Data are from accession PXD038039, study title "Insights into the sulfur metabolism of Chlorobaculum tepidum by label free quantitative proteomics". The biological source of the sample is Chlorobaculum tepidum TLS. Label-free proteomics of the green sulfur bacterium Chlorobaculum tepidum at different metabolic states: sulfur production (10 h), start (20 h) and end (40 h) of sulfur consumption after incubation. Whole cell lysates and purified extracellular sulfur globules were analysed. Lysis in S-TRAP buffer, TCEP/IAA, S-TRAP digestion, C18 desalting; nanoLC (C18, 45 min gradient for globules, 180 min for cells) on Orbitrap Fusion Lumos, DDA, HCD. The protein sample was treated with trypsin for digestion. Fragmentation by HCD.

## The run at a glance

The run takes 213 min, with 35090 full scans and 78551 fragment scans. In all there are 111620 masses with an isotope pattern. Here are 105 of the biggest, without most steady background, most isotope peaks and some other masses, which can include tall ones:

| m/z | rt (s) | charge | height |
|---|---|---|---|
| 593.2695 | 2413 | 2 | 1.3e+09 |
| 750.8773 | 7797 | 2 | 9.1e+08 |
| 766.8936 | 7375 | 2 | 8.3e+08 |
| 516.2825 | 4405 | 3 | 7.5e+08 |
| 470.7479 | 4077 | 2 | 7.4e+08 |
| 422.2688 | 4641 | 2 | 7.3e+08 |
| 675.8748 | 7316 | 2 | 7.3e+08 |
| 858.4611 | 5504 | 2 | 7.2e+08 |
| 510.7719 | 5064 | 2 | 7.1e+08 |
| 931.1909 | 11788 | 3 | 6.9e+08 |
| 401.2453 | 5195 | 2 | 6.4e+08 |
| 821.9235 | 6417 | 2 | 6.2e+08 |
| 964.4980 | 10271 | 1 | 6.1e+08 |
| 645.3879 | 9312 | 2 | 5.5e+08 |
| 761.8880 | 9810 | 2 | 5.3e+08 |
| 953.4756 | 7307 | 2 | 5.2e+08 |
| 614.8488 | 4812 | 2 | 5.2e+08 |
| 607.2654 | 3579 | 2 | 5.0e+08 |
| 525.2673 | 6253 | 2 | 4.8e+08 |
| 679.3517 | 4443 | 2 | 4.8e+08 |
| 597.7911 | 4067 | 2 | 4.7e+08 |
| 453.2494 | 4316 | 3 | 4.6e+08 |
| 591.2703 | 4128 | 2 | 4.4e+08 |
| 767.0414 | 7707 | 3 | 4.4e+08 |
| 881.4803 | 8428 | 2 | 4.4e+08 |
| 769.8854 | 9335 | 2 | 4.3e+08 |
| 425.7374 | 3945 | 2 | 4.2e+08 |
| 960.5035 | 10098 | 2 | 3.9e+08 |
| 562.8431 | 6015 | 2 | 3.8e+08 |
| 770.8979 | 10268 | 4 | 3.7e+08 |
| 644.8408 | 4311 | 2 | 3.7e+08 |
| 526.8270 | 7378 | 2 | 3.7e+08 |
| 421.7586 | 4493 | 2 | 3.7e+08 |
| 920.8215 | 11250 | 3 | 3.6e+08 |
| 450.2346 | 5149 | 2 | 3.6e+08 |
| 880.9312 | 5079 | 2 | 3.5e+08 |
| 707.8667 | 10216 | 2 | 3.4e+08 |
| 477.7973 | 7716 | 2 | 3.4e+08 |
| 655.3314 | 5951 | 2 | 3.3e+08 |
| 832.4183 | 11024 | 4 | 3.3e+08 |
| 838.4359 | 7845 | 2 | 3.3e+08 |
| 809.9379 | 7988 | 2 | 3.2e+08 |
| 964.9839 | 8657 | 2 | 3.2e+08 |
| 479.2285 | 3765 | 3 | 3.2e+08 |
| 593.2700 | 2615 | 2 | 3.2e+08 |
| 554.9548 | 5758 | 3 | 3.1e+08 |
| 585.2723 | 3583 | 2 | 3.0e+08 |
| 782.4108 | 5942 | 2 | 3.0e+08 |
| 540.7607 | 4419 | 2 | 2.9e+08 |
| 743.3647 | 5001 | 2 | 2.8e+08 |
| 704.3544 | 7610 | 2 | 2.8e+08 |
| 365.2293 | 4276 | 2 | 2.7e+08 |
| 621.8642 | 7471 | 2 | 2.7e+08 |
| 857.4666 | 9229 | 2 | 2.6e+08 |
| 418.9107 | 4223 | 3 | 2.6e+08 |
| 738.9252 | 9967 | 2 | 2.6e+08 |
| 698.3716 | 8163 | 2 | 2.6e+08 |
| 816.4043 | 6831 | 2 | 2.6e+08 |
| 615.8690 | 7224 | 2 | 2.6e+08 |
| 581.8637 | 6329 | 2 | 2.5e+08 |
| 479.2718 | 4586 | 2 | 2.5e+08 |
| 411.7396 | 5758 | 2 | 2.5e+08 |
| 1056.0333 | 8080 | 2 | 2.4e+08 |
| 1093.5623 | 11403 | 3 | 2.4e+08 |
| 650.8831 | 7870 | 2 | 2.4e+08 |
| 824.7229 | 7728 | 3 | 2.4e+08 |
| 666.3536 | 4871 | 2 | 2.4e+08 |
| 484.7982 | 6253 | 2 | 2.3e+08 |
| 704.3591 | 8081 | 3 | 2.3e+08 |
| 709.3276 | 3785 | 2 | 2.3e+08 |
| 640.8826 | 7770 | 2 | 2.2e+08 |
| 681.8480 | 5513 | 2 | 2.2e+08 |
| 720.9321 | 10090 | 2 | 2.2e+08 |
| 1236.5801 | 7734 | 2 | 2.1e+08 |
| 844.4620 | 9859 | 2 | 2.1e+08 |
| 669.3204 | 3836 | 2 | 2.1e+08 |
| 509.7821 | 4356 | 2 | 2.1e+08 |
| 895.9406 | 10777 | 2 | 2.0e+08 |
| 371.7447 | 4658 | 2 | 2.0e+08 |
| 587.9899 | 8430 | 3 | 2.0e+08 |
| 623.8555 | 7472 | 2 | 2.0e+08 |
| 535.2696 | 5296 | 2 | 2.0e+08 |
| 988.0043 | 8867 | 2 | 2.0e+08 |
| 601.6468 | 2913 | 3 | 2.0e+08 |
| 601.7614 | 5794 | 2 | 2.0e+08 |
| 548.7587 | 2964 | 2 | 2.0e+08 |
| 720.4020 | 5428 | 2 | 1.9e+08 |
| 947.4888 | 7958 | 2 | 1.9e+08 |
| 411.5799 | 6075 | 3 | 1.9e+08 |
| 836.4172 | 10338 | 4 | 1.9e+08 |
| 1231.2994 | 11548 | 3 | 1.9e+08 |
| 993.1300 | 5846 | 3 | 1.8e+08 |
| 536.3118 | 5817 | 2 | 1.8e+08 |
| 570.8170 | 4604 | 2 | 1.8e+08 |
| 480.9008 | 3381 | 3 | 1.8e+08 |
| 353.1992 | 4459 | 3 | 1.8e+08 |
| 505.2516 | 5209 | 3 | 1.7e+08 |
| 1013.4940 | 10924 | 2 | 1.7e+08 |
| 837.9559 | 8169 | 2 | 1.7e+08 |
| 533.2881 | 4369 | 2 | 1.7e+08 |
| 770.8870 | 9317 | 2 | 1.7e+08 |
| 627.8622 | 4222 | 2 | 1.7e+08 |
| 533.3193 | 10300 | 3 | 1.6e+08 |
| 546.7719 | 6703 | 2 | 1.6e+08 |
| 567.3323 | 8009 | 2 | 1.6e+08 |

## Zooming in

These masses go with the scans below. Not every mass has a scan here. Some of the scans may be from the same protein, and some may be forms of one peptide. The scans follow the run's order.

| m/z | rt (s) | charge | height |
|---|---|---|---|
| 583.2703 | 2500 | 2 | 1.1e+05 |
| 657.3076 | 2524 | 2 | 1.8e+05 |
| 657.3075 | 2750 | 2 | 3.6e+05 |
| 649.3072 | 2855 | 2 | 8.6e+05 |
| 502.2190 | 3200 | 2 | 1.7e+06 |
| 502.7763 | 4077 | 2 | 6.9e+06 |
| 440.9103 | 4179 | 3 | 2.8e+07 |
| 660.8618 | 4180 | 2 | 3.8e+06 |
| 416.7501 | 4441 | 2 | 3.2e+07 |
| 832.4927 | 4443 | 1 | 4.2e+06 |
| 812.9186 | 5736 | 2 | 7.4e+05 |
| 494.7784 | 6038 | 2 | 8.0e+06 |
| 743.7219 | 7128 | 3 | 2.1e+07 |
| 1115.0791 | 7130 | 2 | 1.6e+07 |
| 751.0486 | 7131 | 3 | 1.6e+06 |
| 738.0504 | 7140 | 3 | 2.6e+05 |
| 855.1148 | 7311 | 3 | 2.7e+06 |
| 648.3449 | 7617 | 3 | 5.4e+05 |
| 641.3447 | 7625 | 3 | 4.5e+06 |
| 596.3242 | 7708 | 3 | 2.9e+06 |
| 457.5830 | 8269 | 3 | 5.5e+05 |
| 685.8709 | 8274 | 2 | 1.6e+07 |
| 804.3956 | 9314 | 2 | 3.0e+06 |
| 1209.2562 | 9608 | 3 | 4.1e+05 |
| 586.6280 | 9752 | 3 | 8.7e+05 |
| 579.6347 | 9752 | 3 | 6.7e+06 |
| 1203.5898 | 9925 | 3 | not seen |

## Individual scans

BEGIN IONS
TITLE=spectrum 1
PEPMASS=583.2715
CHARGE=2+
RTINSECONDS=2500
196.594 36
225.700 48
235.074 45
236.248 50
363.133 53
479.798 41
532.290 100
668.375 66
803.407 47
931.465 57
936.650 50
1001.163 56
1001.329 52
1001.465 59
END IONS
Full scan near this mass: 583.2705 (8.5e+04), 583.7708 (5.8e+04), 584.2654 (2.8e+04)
Potential peptides:
#1 SM(ox)QAAEPIM(ox)R [highly likely]
Annotation: {"b2": 235.074, "b3": 363.133, "y4": 532.290, "y6-CH4SO": 668.375, "y7": 803.407, "y8": 931.465}

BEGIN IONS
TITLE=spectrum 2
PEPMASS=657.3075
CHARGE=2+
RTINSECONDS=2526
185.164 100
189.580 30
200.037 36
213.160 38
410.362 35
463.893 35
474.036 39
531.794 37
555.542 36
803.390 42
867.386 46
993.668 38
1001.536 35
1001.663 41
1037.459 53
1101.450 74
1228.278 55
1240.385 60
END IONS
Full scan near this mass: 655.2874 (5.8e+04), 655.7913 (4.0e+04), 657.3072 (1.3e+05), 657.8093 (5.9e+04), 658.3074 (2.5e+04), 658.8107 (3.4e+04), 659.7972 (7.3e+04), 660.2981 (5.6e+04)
Potential peptides:
#1 VLSM(ox)QESQTM(ox)K [about even]
Annotation: {"a2": 185.164, "b2": 213.160, "y7-CH4SO": 803.390, "y7": 867.386, "y9-CH4SO": 1037.459, "y9": 1101.450}

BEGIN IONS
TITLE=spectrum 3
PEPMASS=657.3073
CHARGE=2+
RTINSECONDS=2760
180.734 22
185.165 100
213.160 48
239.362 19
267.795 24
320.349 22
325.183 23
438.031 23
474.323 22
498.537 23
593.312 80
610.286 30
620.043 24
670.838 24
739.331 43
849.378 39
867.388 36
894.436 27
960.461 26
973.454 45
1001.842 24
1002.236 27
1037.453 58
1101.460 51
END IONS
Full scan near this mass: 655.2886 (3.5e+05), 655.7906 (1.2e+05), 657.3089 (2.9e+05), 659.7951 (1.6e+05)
Potential peptides:
#1 VLSM(ox)QESQTM(ox)K [highly likely]
Annotation: {"a2": 185.165, "b2": 213.160, "y5": 610.286, "y6": 739.331, "y7-H2O": 849.378, "y7": 867.388, "y9-CH4SO": 1037.453, "y9": 1101.460}

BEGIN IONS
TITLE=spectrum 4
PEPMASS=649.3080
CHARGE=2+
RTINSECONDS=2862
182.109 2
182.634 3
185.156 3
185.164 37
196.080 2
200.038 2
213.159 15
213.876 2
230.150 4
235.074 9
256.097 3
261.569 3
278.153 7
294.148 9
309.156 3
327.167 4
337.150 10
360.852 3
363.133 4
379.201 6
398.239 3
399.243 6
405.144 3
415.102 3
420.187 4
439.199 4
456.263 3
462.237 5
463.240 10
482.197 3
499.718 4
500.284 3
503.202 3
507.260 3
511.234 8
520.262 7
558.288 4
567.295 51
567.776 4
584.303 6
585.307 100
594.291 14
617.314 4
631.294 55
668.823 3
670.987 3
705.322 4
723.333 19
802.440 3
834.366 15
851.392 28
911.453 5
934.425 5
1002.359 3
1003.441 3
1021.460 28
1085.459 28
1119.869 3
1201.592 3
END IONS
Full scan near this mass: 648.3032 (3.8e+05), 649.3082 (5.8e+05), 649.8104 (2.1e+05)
Relative to scan 3, the neutral mass is about 16.00 Da lighter. Shared peaks include that scan's b2. Moved by the same mass: scan 3's y5 to 594.291, y6 to 723.333, y7 to 851.392, y9 to 1085.459.
Potential peptides:
#1 VLSM(ox)QESQTMK [almost certain]
Annotation: {"a2": 185.164, "b2": 213.159, "y2": 278.153, "int(SM(ox)Q)": 363.133, "y3": 379.201, "int(M(ox)QE)": 405.144, "y8++": 499.718, "y4": 507.260, "y5": 594.291, "p-CH4SO++": 617.314, "y6-H2O": 705.322, "y6": 723.333, "y7-NH3": 834.366, "y7": 851.392, "y8-CH4SO": 934.425, "b9-NH3": 1003.441, "y9-CH4SO": 1021.460, "y9": 1085.459}

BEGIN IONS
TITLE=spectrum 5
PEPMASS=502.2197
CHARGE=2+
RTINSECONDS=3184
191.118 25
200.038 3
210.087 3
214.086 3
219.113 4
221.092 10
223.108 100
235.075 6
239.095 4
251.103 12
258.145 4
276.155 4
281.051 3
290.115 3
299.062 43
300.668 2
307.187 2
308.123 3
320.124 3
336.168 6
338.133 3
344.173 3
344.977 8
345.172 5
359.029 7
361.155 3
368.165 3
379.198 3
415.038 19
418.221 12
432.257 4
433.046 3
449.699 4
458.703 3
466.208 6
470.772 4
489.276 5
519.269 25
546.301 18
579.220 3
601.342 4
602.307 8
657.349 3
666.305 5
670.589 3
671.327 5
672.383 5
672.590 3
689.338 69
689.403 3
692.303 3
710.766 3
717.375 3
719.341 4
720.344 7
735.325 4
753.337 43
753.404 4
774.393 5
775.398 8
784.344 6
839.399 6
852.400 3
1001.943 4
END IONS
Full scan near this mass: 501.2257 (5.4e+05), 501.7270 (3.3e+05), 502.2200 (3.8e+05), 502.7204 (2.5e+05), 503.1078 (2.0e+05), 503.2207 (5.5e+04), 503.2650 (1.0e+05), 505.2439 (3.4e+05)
Potential peptides:
#1 SYSM(ox)TGWR [almost certain]
Annotation: {"a2": 223.108, "b2": 251.103, "b3-H2O": 320.124, "b3": 338.133, "y2-NH3": 344.173, "y6-H2O++": 368.165, "y3": 418.221, "y7-H2O++": 449.699, "y7++": 458.703, "y4": 519.269, "y5-CH4SO": 602.307, "y5": 666.305, "y6-CH4SO": 689.338, "y6-H2O": 735.325, "y6": 753.337, "y7-CH4SO": 852.400}

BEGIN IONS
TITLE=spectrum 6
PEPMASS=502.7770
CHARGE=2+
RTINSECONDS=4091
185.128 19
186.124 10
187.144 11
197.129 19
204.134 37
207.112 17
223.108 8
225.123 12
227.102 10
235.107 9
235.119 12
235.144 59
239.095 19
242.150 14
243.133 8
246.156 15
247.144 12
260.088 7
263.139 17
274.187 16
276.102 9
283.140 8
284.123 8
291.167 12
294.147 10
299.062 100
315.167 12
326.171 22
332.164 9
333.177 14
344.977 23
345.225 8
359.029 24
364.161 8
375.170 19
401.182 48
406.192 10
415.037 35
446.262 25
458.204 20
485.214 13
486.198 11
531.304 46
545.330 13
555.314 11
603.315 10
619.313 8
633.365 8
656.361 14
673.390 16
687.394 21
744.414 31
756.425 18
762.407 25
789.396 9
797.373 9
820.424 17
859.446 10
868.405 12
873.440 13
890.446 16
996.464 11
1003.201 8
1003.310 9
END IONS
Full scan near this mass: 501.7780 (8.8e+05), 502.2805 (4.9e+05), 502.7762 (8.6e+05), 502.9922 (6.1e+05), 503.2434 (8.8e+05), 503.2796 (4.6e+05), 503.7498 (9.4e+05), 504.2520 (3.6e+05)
Potential peptides:
#1 ALM(ox)QVIEGK [almost certain]
Annotation: {"b2": 185.128, "y2-H2O": 186.124, "y2": 204.134, "y3-H2O": 315.167, "b3": 332.164, "y3": 333.177, "y4": 446.262, "y5": 545.330, "y6-NH3": 656.361, "y6": 673.390, "y7-CH4SO": 756.425, "y7": 820.424}

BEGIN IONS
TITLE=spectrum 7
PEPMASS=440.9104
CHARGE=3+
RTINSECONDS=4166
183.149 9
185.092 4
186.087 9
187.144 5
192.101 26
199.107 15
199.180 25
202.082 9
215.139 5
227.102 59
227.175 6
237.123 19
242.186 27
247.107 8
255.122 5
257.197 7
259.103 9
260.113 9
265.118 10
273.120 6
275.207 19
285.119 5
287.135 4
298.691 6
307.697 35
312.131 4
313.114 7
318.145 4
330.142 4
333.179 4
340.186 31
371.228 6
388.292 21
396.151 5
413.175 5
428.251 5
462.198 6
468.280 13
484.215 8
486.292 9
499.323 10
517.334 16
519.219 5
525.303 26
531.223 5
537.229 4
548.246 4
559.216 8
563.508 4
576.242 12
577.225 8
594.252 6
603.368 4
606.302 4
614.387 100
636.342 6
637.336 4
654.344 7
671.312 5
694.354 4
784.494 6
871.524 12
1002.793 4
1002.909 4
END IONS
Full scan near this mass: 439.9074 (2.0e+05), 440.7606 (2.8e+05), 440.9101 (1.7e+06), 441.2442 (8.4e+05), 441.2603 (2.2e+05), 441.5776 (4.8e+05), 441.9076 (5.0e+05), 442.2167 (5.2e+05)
Potential peptides:
#1 YTANSGIPELKK [almost certain]
Annotation: {"int(AN)": 186.087, "int(PE-CO)": 199.107, "int(NS)": 202.082, "int(PE)": 227.102, "a2": 237.123, "int(LK)": 242.186, "b2-H2O": 247.107, "y2-H2O": 257.197, "int(NSG)": 259.103, "b2": 265.118, "int(ANS)": 273.120, "y2": 275.207, "int(TAN)": 287.135, "y5-H2O++": 298.691, "y5++": 307.697, "b3-H2O": 318.145, "int(ANSG)": 330.142, "int(IPE)": 340.186, "int(ELK)": 371.228, "y3": 388.292, "int(PELK)": 468.280, "y4-H2O": 499.323, "y4": 517.334, "b5-H2O": 519.219, "b5": 537.229, "b6-H2O": 576.242, "b6-NH3": 577.225, "b6": 594.252, "y5": 614.387, "y7": 784.494, "y8": 871.524}

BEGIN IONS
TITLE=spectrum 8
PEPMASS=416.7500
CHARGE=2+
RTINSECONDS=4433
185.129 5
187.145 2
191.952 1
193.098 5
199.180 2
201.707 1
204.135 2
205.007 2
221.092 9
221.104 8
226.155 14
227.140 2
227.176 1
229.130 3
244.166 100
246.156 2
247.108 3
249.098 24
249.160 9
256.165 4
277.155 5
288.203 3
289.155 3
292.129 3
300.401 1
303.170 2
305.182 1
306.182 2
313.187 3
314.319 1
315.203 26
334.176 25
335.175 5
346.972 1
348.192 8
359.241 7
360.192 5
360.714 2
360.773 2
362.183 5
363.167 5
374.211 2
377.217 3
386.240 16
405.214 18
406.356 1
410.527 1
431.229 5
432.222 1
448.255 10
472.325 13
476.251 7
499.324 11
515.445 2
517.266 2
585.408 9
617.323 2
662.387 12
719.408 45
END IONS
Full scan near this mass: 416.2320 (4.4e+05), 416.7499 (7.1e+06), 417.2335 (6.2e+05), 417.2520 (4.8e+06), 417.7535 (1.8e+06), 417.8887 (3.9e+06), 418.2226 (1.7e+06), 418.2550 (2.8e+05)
Potential peptides:
#1 IGYLAAPK [almost certain]
Annotation: {"int(LA)": 185.129, "int(GY-CO)": 193.098, "int(GY)": 221.092, "y2-H2O": 226.155, "y2-NH3": 227.140, "y2": 244.166, "int(YL-CO)": 249.160, "int(LAA)": 256.165, "int(YL)": 277.155, "a3": 306.182, "y3": 315.203, "b3": 334.176, "int(YLA)": 348.192, "y4": 386.240, "int(GYLA)": 405.214, "y5": 499.324, "y6": 662.387, "y7": 719.408}

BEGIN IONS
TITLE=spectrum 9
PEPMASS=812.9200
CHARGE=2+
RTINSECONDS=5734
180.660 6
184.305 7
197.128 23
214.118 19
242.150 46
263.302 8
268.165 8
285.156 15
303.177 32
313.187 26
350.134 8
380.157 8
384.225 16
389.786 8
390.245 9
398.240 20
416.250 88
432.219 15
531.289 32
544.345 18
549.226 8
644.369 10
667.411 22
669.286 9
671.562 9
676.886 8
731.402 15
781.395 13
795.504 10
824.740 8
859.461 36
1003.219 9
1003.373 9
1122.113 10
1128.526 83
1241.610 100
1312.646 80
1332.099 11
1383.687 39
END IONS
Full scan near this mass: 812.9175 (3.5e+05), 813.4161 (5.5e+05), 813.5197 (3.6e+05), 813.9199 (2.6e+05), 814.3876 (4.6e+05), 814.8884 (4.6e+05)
Potential peptides:
#1 AAVAALDGD(-h2o)QSIVEQR [about even]
#2 AAVAALD(-h2o)GDQSIVEQR [about even]
The site of the modification is ambiguous.
Annotation for the leading candidate: {"b3": 242.150, "y2": 303.177, "b4": 313.187, "b5": 384.225, "y3": 432.219, "y4": 531.289, "y5": 644.369, "y6": 731.402, "y7": 859.461, "y10": 1128.526, "y11": 1241.610, "y12": 1312.646, "y13": 1383.687}

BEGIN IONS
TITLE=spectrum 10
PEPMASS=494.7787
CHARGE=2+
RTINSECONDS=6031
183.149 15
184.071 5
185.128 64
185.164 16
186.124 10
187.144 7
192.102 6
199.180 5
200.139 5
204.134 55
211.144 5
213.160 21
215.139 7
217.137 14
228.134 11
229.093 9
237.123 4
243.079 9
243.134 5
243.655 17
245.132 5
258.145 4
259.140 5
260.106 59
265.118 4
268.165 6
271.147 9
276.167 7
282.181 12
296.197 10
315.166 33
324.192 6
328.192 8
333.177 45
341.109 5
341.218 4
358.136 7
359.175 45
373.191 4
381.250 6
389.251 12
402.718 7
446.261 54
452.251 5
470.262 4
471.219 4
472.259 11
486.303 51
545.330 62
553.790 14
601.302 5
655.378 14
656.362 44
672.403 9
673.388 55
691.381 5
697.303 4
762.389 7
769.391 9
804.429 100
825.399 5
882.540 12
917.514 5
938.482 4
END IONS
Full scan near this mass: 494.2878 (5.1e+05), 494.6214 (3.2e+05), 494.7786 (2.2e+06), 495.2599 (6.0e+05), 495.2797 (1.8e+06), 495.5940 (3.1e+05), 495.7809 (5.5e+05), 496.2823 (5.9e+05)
Against scan 6, this peptide measures about 16.00 Da lighter. Recurring here: scan 6's b2, y2, y3, y4, y5 and y6. Moved by the same mass: that scan's y7 to 804.429.
Potential peptides:
#1 ALMQVIEGK [almost certain]
Annotation: {"b2": 185.128, "int(VI-CO)": 185.164, "y2-H2O": 186.124, "int(QV-CO)": 200.139, "y2": 204.134, "int(VI)": 213.160, "int(IE-CO)": 215.139, "int(LM-CO)": 217.137, "int(QV)": 228.134, "int(IE)": 243.134, "int(LM)": 245.132, "int(MQ)": 260.106, "y3-H2O": 315.166, "y6-H2O++": 328.192, "y3": 333.177, "int(QVI)": 341.218, "int(MQV)": 359.175, "int(LMQ)": 373.191, "y7++": 402.718, "y4": 446.261, "int(QVIE)": 470.262, "int(LMQV)": 472.259, "y5": 545.330, "y6-H2O": 655.378, "y6-NH3": 656.362, "y6": 673.388, "y7": 804.429, "y8": 917.514}

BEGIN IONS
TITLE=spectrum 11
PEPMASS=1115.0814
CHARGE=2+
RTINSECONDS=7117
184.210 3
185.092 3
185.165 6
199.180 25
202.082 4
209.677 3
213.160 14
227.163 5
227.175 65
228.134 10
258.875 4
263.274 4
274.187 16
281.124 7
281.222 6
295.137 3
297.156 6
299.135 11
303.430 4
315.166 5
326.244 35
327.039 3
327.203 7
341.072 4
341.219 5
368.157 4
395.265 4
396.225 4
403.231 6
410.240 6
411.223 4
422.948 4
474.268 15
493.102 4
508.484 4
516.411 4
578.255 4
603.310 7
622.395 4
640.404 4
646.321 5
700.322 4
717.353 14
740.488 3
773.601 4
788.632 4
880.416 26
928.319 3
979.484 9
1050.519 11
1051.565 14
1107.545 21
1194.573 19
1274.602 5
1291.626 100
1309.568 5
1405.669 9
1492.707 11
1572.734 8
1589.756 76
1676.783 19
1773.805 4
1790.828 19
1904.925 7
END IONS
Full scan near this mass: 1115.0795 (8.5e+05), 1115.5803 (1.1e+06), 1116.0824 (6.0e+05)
Potential peptides:
#1 ILVLNSPSNPSGAVYNEAEVR [almost certain]
Annotation: {"int(SP)": 185.092, "int(LV-CO)": 185.165, "a2": 199.180, "int(NS)": 202.082, "int(LV)": 213.160, "b2": 227.175, "int(LN)": 228.134, "y2": 274.187, "int(NSP-H2O)": 281.124, "int(LNS-H2O)": 297.156, "int(NSP)": 299.135, "int(LNS)": 315.166, "b3": 326.244, "int(VLN)": 327.203, "y3": 403.231, "y4": 474.268, "y5": 603.310, "b6-H2O": 622.395, "b6": 640.404, "y12++": 646.321, "y6-NH3": 700.322, "y6": 717.353, "y7": 880.416, "y8": 979.484, "y9": 1050.519, "y10": 1107.545, "y11": 1194.573, "y12-NH3": 1274.602, "y12": 1291.626, "y13": 1405.669, "y14": 1492.707, "y15-NH3": 1572.734, "y15": 1589.756, "y16": 1676.783, "y17-NH3": 1773.805, "y17": 1790.828}

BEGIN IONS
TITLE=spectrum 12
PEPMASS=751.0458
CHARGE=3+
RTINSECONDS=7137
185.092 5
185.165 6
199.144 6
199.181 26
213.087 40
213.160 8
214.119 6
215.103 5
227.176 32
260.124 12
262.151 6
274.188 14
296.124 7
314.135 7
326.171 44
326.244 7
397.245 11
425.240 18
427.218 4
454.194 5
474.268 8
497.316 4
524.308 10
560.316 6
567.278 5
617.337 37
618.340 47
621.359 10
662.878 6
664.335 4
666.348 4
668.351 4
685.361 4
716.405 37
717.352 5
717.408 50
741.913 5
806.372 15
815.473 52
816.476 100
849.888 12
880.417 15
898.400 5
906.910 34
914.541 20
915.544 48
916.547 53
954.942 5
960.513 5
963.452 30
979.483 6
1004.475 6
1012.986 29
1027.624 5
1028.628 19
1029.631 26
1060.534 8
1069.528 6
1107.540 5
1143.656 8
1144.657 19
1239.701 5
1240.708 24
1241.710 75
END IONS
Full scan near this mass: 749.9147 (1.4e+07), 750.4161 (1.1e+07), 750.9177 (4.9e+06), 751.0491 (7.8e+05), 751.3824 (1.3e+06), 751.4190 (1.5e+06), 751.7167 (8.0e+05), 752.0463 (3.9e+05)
Potential peptides: no peptide assigned

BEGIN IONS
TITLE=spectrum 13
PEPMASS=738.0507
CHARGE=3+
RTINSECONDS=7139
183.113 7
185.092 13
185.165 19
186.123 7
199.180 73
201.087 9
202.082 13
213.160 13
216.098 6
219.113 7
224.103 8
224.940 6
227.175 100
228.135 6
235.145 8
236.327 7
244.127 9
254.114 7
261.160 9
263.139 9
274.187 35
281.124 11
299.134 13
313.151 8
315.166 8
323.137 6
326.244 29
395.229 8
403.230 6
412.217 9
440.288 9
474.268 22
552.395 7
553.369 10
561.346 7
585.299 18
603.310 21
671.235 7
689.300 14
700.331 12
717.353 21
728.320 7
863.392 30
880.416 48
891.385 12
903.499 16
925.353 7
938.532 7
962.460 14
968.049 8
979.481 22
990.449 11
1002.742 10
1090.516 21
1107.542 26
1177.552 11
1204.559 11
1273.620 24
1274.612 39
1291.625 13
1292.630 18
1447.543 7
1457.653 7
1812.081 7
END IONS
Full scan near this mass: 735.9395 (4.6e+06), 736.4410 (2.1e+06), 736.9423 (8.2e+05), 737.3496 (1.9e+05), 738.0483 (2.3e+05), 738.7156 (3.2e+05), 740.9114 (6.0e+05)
Potential peptides: unidentified

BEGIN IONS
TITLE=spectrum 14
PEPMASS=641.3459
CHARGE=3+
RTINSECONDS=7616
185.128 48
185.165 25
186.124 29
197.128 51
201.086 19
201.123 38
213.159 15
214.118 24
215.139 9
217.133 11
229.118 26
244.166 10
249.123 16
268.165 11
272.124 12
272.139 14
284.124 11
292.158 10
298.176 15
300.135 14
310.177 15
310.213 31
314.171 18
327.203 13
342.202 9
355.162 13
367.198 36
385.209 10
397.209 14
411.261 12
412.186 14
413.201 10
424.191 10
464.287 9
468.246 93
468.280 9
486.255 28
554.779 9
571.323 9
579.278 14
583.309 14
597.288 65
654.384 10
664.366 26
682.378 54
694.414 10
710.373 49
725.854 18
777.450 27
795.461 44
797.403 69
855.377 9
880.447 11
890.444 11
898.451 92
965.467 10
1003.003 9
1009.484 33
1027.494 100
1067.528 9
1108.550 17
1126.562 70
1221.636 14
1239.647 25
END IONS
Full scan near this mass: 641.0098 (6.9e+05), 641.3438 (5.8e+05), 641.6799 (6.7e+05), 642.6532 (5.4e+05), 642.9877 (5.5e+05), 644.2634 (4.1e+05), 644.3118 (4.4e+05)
Potential peptides:
#1 LAEATPVIVETSIETGYK picked at isotope +1 [almost certain]
Annotation: {"b2": 185.128, "int(VI-CO)": 185.165, "int(PV)": 197.128, "int(AE)": 201.086, "int(SI)": 201.123, "int(VI)": 213.159, "int(VE)": 229.118, "int(AEA)": 272.124, "int(TPV)": 298.176, "y2": 310.177, "int(PVI)": 310.213, "b3": 314.171, "int(IVE)": 342.202, "y3": 367.198, "b4": 385.209, "int(TPVI)": 411.261, "y4": 468.246, "b5": 486.255, "y10-H2O++": 554.779, "y5-H2O": 579.278, "b6": 583.309, "y5": 597.288, "a7": 654.384, "b7-H2O": 664.366, "b7": 682.378, "y6": 710.373, "b8-H2O": 777.450, "b8": 795.461, "y7": 797.403, "y8-H2O": 880.447, "y8": 898.451, "y9-H2O": 1009.484, "y9": 1027.494, "y10-H2O": 1108.550, "y10": 1126.562, "y11-H2O": 1221.636, "y11": 1239.647}

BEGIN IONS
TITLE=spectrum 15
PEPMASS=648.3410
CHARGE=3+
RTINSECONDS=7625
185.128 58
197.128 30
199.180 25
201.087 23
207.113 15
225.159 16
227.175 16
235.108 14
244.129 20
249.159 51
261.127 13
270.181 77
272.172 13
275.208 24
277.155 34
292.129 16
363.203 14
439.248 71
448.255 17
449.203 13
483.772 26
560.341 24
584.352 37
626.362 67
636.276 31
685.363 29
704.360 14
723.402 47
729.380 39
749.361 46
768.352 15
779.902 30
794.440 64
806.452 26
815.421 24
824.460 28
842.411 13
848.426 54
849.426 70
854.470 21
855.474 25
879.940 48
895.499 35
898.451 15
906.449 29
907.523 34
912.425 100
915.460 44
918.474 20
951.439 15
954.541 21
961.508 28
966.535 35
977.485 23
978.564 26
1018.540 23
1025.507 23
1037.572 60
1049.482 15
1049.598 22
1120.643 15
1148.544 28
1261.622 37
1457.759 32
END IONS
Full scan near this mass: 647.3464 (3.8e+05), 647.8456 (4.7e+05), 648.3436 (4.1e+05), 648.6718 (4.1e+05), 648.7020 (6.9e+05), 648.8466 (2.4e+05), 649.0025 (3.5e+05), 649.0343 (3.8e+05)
Potential peptides:
#1 LAEATPVIVETSIETGYK with a sodium ion in place of a proton (+21.982 Da); the site is not settled [highly likely]
Annotation: {"b2": 185.128, "y13++": 729.380, "y14++": 779.902, "y15++": 815.421, "y16++": 879.940, "y8": 898.451, "y17-H2O++": 906.449, "y17++": 915.460, "y9": 1049.482, "y10": 1148.544, "y11": 1261.622, "y13": 1457.759}

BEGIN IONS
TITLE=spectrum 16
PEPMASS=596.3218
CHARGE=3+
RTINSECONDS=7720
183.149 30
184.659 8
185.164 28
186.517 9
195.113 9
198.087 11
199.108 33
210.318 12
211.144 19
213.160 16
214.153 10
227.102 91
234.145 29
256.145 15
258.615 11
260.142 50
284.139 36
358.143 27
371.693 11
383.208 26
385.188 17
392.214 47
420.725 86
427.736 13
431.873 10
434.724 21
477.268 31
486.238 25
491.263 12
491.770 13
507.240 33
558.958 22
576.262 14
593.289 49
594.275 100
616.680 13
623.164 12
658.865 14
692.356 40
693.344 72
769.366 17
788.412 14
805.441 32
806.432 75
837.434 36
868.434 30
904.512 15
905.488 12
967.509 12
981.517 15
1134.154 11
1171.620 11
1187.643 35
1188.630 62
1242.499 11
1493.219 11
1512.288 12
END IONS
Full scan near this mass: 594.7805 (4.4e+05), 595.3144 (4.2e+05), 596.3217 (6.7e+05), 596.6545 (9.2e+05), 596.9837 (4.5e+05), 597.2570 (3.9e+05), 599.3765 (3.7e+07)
Potential peptides:
#1 IPEMKPWVIVSN(deam)GTSK [highly likely]
Annotation: {"a2": 183.149, "b2": 211.144, "y2": 234.145, "int(PEM)": 358.143, "int(PWV)": 383.208, "y4": 392.214, "int(PEMK)": 486.238, "b8++": 491.263, "y5": 507.240, "y6-H2O": 576.262, "y6": 594.275, "y12++": 658.865, "y7": 693.344, "int(PEMKPW)": 769.366, "y8-H2O": 788.412, "y8": 806.432, "y15++": 837.434, "y9": 905.488, "b8": 981.517, "y11-NH3": 1171.620, "y11": 1188.630}

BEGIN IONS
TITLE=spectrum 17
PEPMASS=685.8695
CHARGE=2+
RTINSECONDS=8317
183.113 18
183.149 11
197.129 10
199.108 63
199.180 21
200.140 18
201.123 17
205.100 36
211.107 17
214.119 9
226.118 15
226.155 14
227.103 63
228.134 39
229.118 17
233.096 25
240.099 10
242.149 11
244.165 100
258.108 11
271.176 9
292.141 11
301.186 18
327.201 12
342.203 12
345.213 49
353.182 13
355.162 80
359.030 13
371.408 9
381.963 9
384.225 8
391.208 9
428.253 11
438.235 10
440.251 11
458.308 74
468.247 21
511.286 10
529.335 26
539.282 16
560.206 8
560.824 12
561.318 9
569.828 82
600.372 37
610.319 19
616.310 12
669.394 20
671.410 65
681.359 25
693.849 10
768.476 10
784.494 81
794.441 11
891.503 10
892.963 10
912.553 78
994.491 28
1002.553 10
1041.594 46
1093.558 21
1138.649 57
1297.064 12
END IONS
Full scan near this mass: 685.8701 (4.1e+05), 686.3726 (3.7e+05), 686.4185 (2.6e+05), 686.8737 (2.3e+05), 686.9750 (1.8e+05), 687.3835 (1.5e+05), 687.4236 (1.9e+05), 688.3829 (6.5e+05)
Potential peptides:
#1 MTPEQLAAAITPK [almost certain]
Annotation: {"int(TP)": 199.108, "a2": 205.100, "int(AAA)": 214.119, "y2-H2O": 226.155, "int(PE)": 227.103, "b2": 233.096, "int(EQ-H2O)": 240.099, "int(QL)": 242.149, "y2": 244.165, "int(EQ)": 258.108, "y3-H2O": 327.201, "y3": 345.213, "int(PEQ)": 355.162, "int(QLAA)": 384.225, "int(PEQL)": 468.247, "y5": 529.335, "int(PEQLA)": 539.282, "y11-H2O++": 560.824, "y11-NH3++": 561.318, "y11++": 569.828, "y6": 600.372, "int(PEQLAA)": 610.319, "y7": 671.410, "y8": 784.494, "y9": 912.553, "y10": 1041.594, "y11": 1138.649}

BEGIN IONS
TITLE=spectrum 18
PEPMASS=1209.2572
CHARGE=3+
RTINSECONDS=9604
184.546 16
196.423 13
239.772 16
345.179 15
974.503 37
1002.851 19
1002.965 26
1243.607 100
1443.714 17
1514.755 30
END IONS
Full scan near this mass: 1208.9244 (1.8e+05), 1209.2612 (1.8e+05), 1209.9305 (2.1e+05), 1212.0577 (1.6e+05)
Potential peptides:
#1 VM(ox)KDSTDVAEYLLTEHYVATVPGDAFGAPENLR picked at isotope +1 [about even]
Annotation: {"y9": 974.503, "y12": 1243.607, "y14": 1443.714, "y15": 1514.755}

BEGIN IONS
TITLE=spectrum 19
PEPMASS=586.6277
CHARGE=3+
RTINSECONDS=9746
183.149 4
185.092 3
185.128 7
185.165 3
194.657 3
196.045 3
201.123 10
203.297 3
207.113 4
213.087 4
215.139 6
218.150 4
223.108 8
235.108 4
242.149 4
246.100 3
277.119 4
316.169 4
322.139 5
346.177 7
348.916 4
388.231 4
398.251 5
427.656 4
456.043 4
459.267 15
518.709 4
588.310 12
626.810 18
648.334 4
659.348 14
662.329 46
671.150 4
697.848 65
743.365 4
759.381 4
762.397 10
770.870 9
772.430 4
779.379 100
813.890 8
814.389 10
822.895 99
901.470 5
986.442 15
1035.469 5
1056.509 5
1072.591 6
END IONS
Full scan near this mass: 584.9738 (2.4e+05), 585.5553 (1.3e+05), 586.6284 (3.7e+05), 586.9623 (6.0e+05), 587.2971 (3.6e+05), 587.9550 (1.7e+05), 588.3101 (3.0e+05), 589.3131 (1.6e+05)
Potential peptides:
#1 LSYAASIEELAEAVNR with a sodium ion in place of a proton (+21.982 Da); the site is not settled [highly likely]
Annotation: {"int(LA)": 185.128, "b2": 201.123, "int(YA-CO)": 207.113, "int(YA)": 235.108, "int(SYA)": 322.139, "b3-H2O": 346.177, "y3": 388.231, "y4": 459.267, "y5": 588.310, "y11++": 626.810, "y6": 659.348, "y12++": 662.329, "y13++": 697.848, "y14-NH3++": 770.870, "y7": 772.430, "y14++": 779.379, "y15-H2O++": 813.890, "y15-NH3++": 814.389, "y15++": 822.895, "y8": 901.470, "b9": 986.442, "y9-NH3": 1035.469}

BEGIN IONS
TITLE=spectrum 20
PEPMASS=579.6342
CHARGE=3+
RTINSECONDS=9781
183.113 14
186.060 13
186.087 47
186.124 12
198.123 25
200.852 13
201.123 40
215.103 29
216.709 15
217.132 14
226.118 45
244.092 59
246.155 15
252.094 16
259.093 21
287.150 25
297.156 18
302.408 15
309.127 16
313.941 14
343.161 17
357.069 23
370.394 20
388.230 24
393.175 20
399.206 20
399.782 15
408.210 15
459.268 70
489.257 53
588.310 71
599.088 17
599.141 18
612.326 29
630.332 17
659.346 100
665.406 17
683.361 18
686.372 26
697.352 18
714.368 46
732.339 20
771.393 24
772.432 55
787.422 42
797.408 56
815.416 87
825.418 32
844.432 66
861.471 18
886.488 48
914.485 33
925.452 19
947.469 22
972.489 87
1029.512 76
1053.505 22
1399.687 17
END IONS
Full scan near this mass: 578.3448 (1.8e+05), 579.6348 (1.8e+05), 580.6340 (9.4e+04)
Potential peptides:
#1 LSYAASIEELAEAVNR picked at isotope +1 [highly likely]
Annotation: {"b2-H2O": 183.113, "b2": 201.123, "y3": 388.230, "int(SYAA)": 393.175, "y4": 459.268, "y5": 588.310, "y6": 659.346, "y7": 772.432}

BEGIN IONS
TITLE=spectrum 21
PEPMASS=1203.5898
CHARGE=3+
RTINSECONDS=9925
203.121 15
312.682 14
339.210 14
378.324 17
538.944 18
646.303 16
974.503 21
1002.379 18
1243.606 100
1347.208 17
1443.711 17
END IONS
Potential peptides:
#1 VMKDSTDVAEYLLTEHYVATVPGDAFGAPENLR [about even]
Annotation: {"a2": 203.121, "y9": 974.503, "y12": 1243.606, "y14": 1443.711}

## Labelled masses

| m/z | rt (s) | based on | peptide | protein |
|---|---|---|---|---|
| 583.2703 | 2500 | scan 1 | SM(ox)QAAEPIM(ox)R | Uncharacterized protein (Q8KAB8) |
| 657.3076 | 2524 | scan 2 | VLSM(ox)QESQTM(ox)K (uncertain) | CT0966, if the peptide is right |
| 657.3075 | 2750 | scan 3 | VLSM(ox)QESQTM(ox)K | CT0966 |
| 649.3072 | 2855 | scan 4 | VLSM(ox)QESQTMK | CT0966 |
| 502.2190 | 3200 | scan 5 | SYSM(ox)TGWR | CT0966 |
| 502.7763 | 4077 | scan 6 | ALM(ox)QVIEGK | CT0966 |
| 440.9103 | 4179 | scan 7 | YTANSGIPELKK | CT0966 |
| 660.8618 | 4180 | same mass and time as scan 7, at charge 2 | YTANSGIPELKK | CT0966 |
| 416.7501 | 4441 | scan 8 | IGYLAAPK | CT0966 |
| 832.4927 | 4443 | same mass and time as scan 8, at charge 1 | IGYLAAPK | CT0966 |
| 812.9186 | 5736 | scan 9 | AAVAALDGD(-h2o)QSIVEQR (site uncertain) | CT0966 |
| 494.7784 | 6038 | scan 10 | ALMQVIEGK | CT0966 |
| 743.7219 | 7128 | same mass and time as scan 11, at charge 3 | ILVLNSPSNPSGAVYNEAEVR | CT0966 |
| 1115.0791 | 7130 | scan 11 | ILVLNSPSNPSGAVYNEAEVR | CT0966 |
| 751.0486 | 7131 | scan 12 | not assigned | - |
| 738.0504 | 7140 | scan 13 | not assigned | - |
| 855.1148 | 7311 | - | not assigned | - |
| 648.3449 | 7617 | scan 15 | LAEATPVIVETSIETGYK, carrying a sodium ion in place of a proton (+21.982 Da) at an undetermined site | CT0966 |
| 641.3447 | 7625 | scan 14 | LAEATPVIVETSIETGYK picked at isotope +1 | CT0966 |
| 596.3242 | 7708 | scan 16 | IPEMKPWVIVSN(deam)GTSK | CT0966 |
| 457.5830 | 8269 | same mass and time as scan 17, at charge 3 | MTPEQLAAAITPK | CT0966 |
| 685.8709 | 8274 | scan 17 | MTPEQLAAAITPK | CT0966 |
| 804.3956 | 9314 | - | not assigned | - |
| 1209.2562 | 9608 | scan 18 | VM(ox)KDSTDVAEYLLTEHYVATVPGDAFGAPENLR picked at isotope +1 (uncertain) | CT0966, if the peptide is right |
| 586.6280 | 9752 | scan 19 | LSYAASIEELAEAVNR with a sodium ion in place of a proton (+21.982 Da); the site is not settled | CT0966 |
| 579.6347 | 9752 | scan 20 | LSYAASIEELAEAVNR picked at isotope +1 | CT0966 |
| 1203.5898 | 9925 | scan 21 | VMKDSTDVAEYLLTEHYVATVPGDAFGAPENLR (uncertain) | CT0966, if the peptide is right |

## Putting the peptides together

- Scans 3, 4, 5, 6, 7, 8, 9, 10, 11, 14, 15, 16, 17, 19 and 20: 11 peptides of Aspartate/prephenate aminotransferase (CT0966, Q8KDS8). These scans cover residues 14-24, 70-81, 140-170, 173-202, 228-259, 283-298 and 379-394 of its 400 residues. Scans 2, 18 and 21 may belong here too.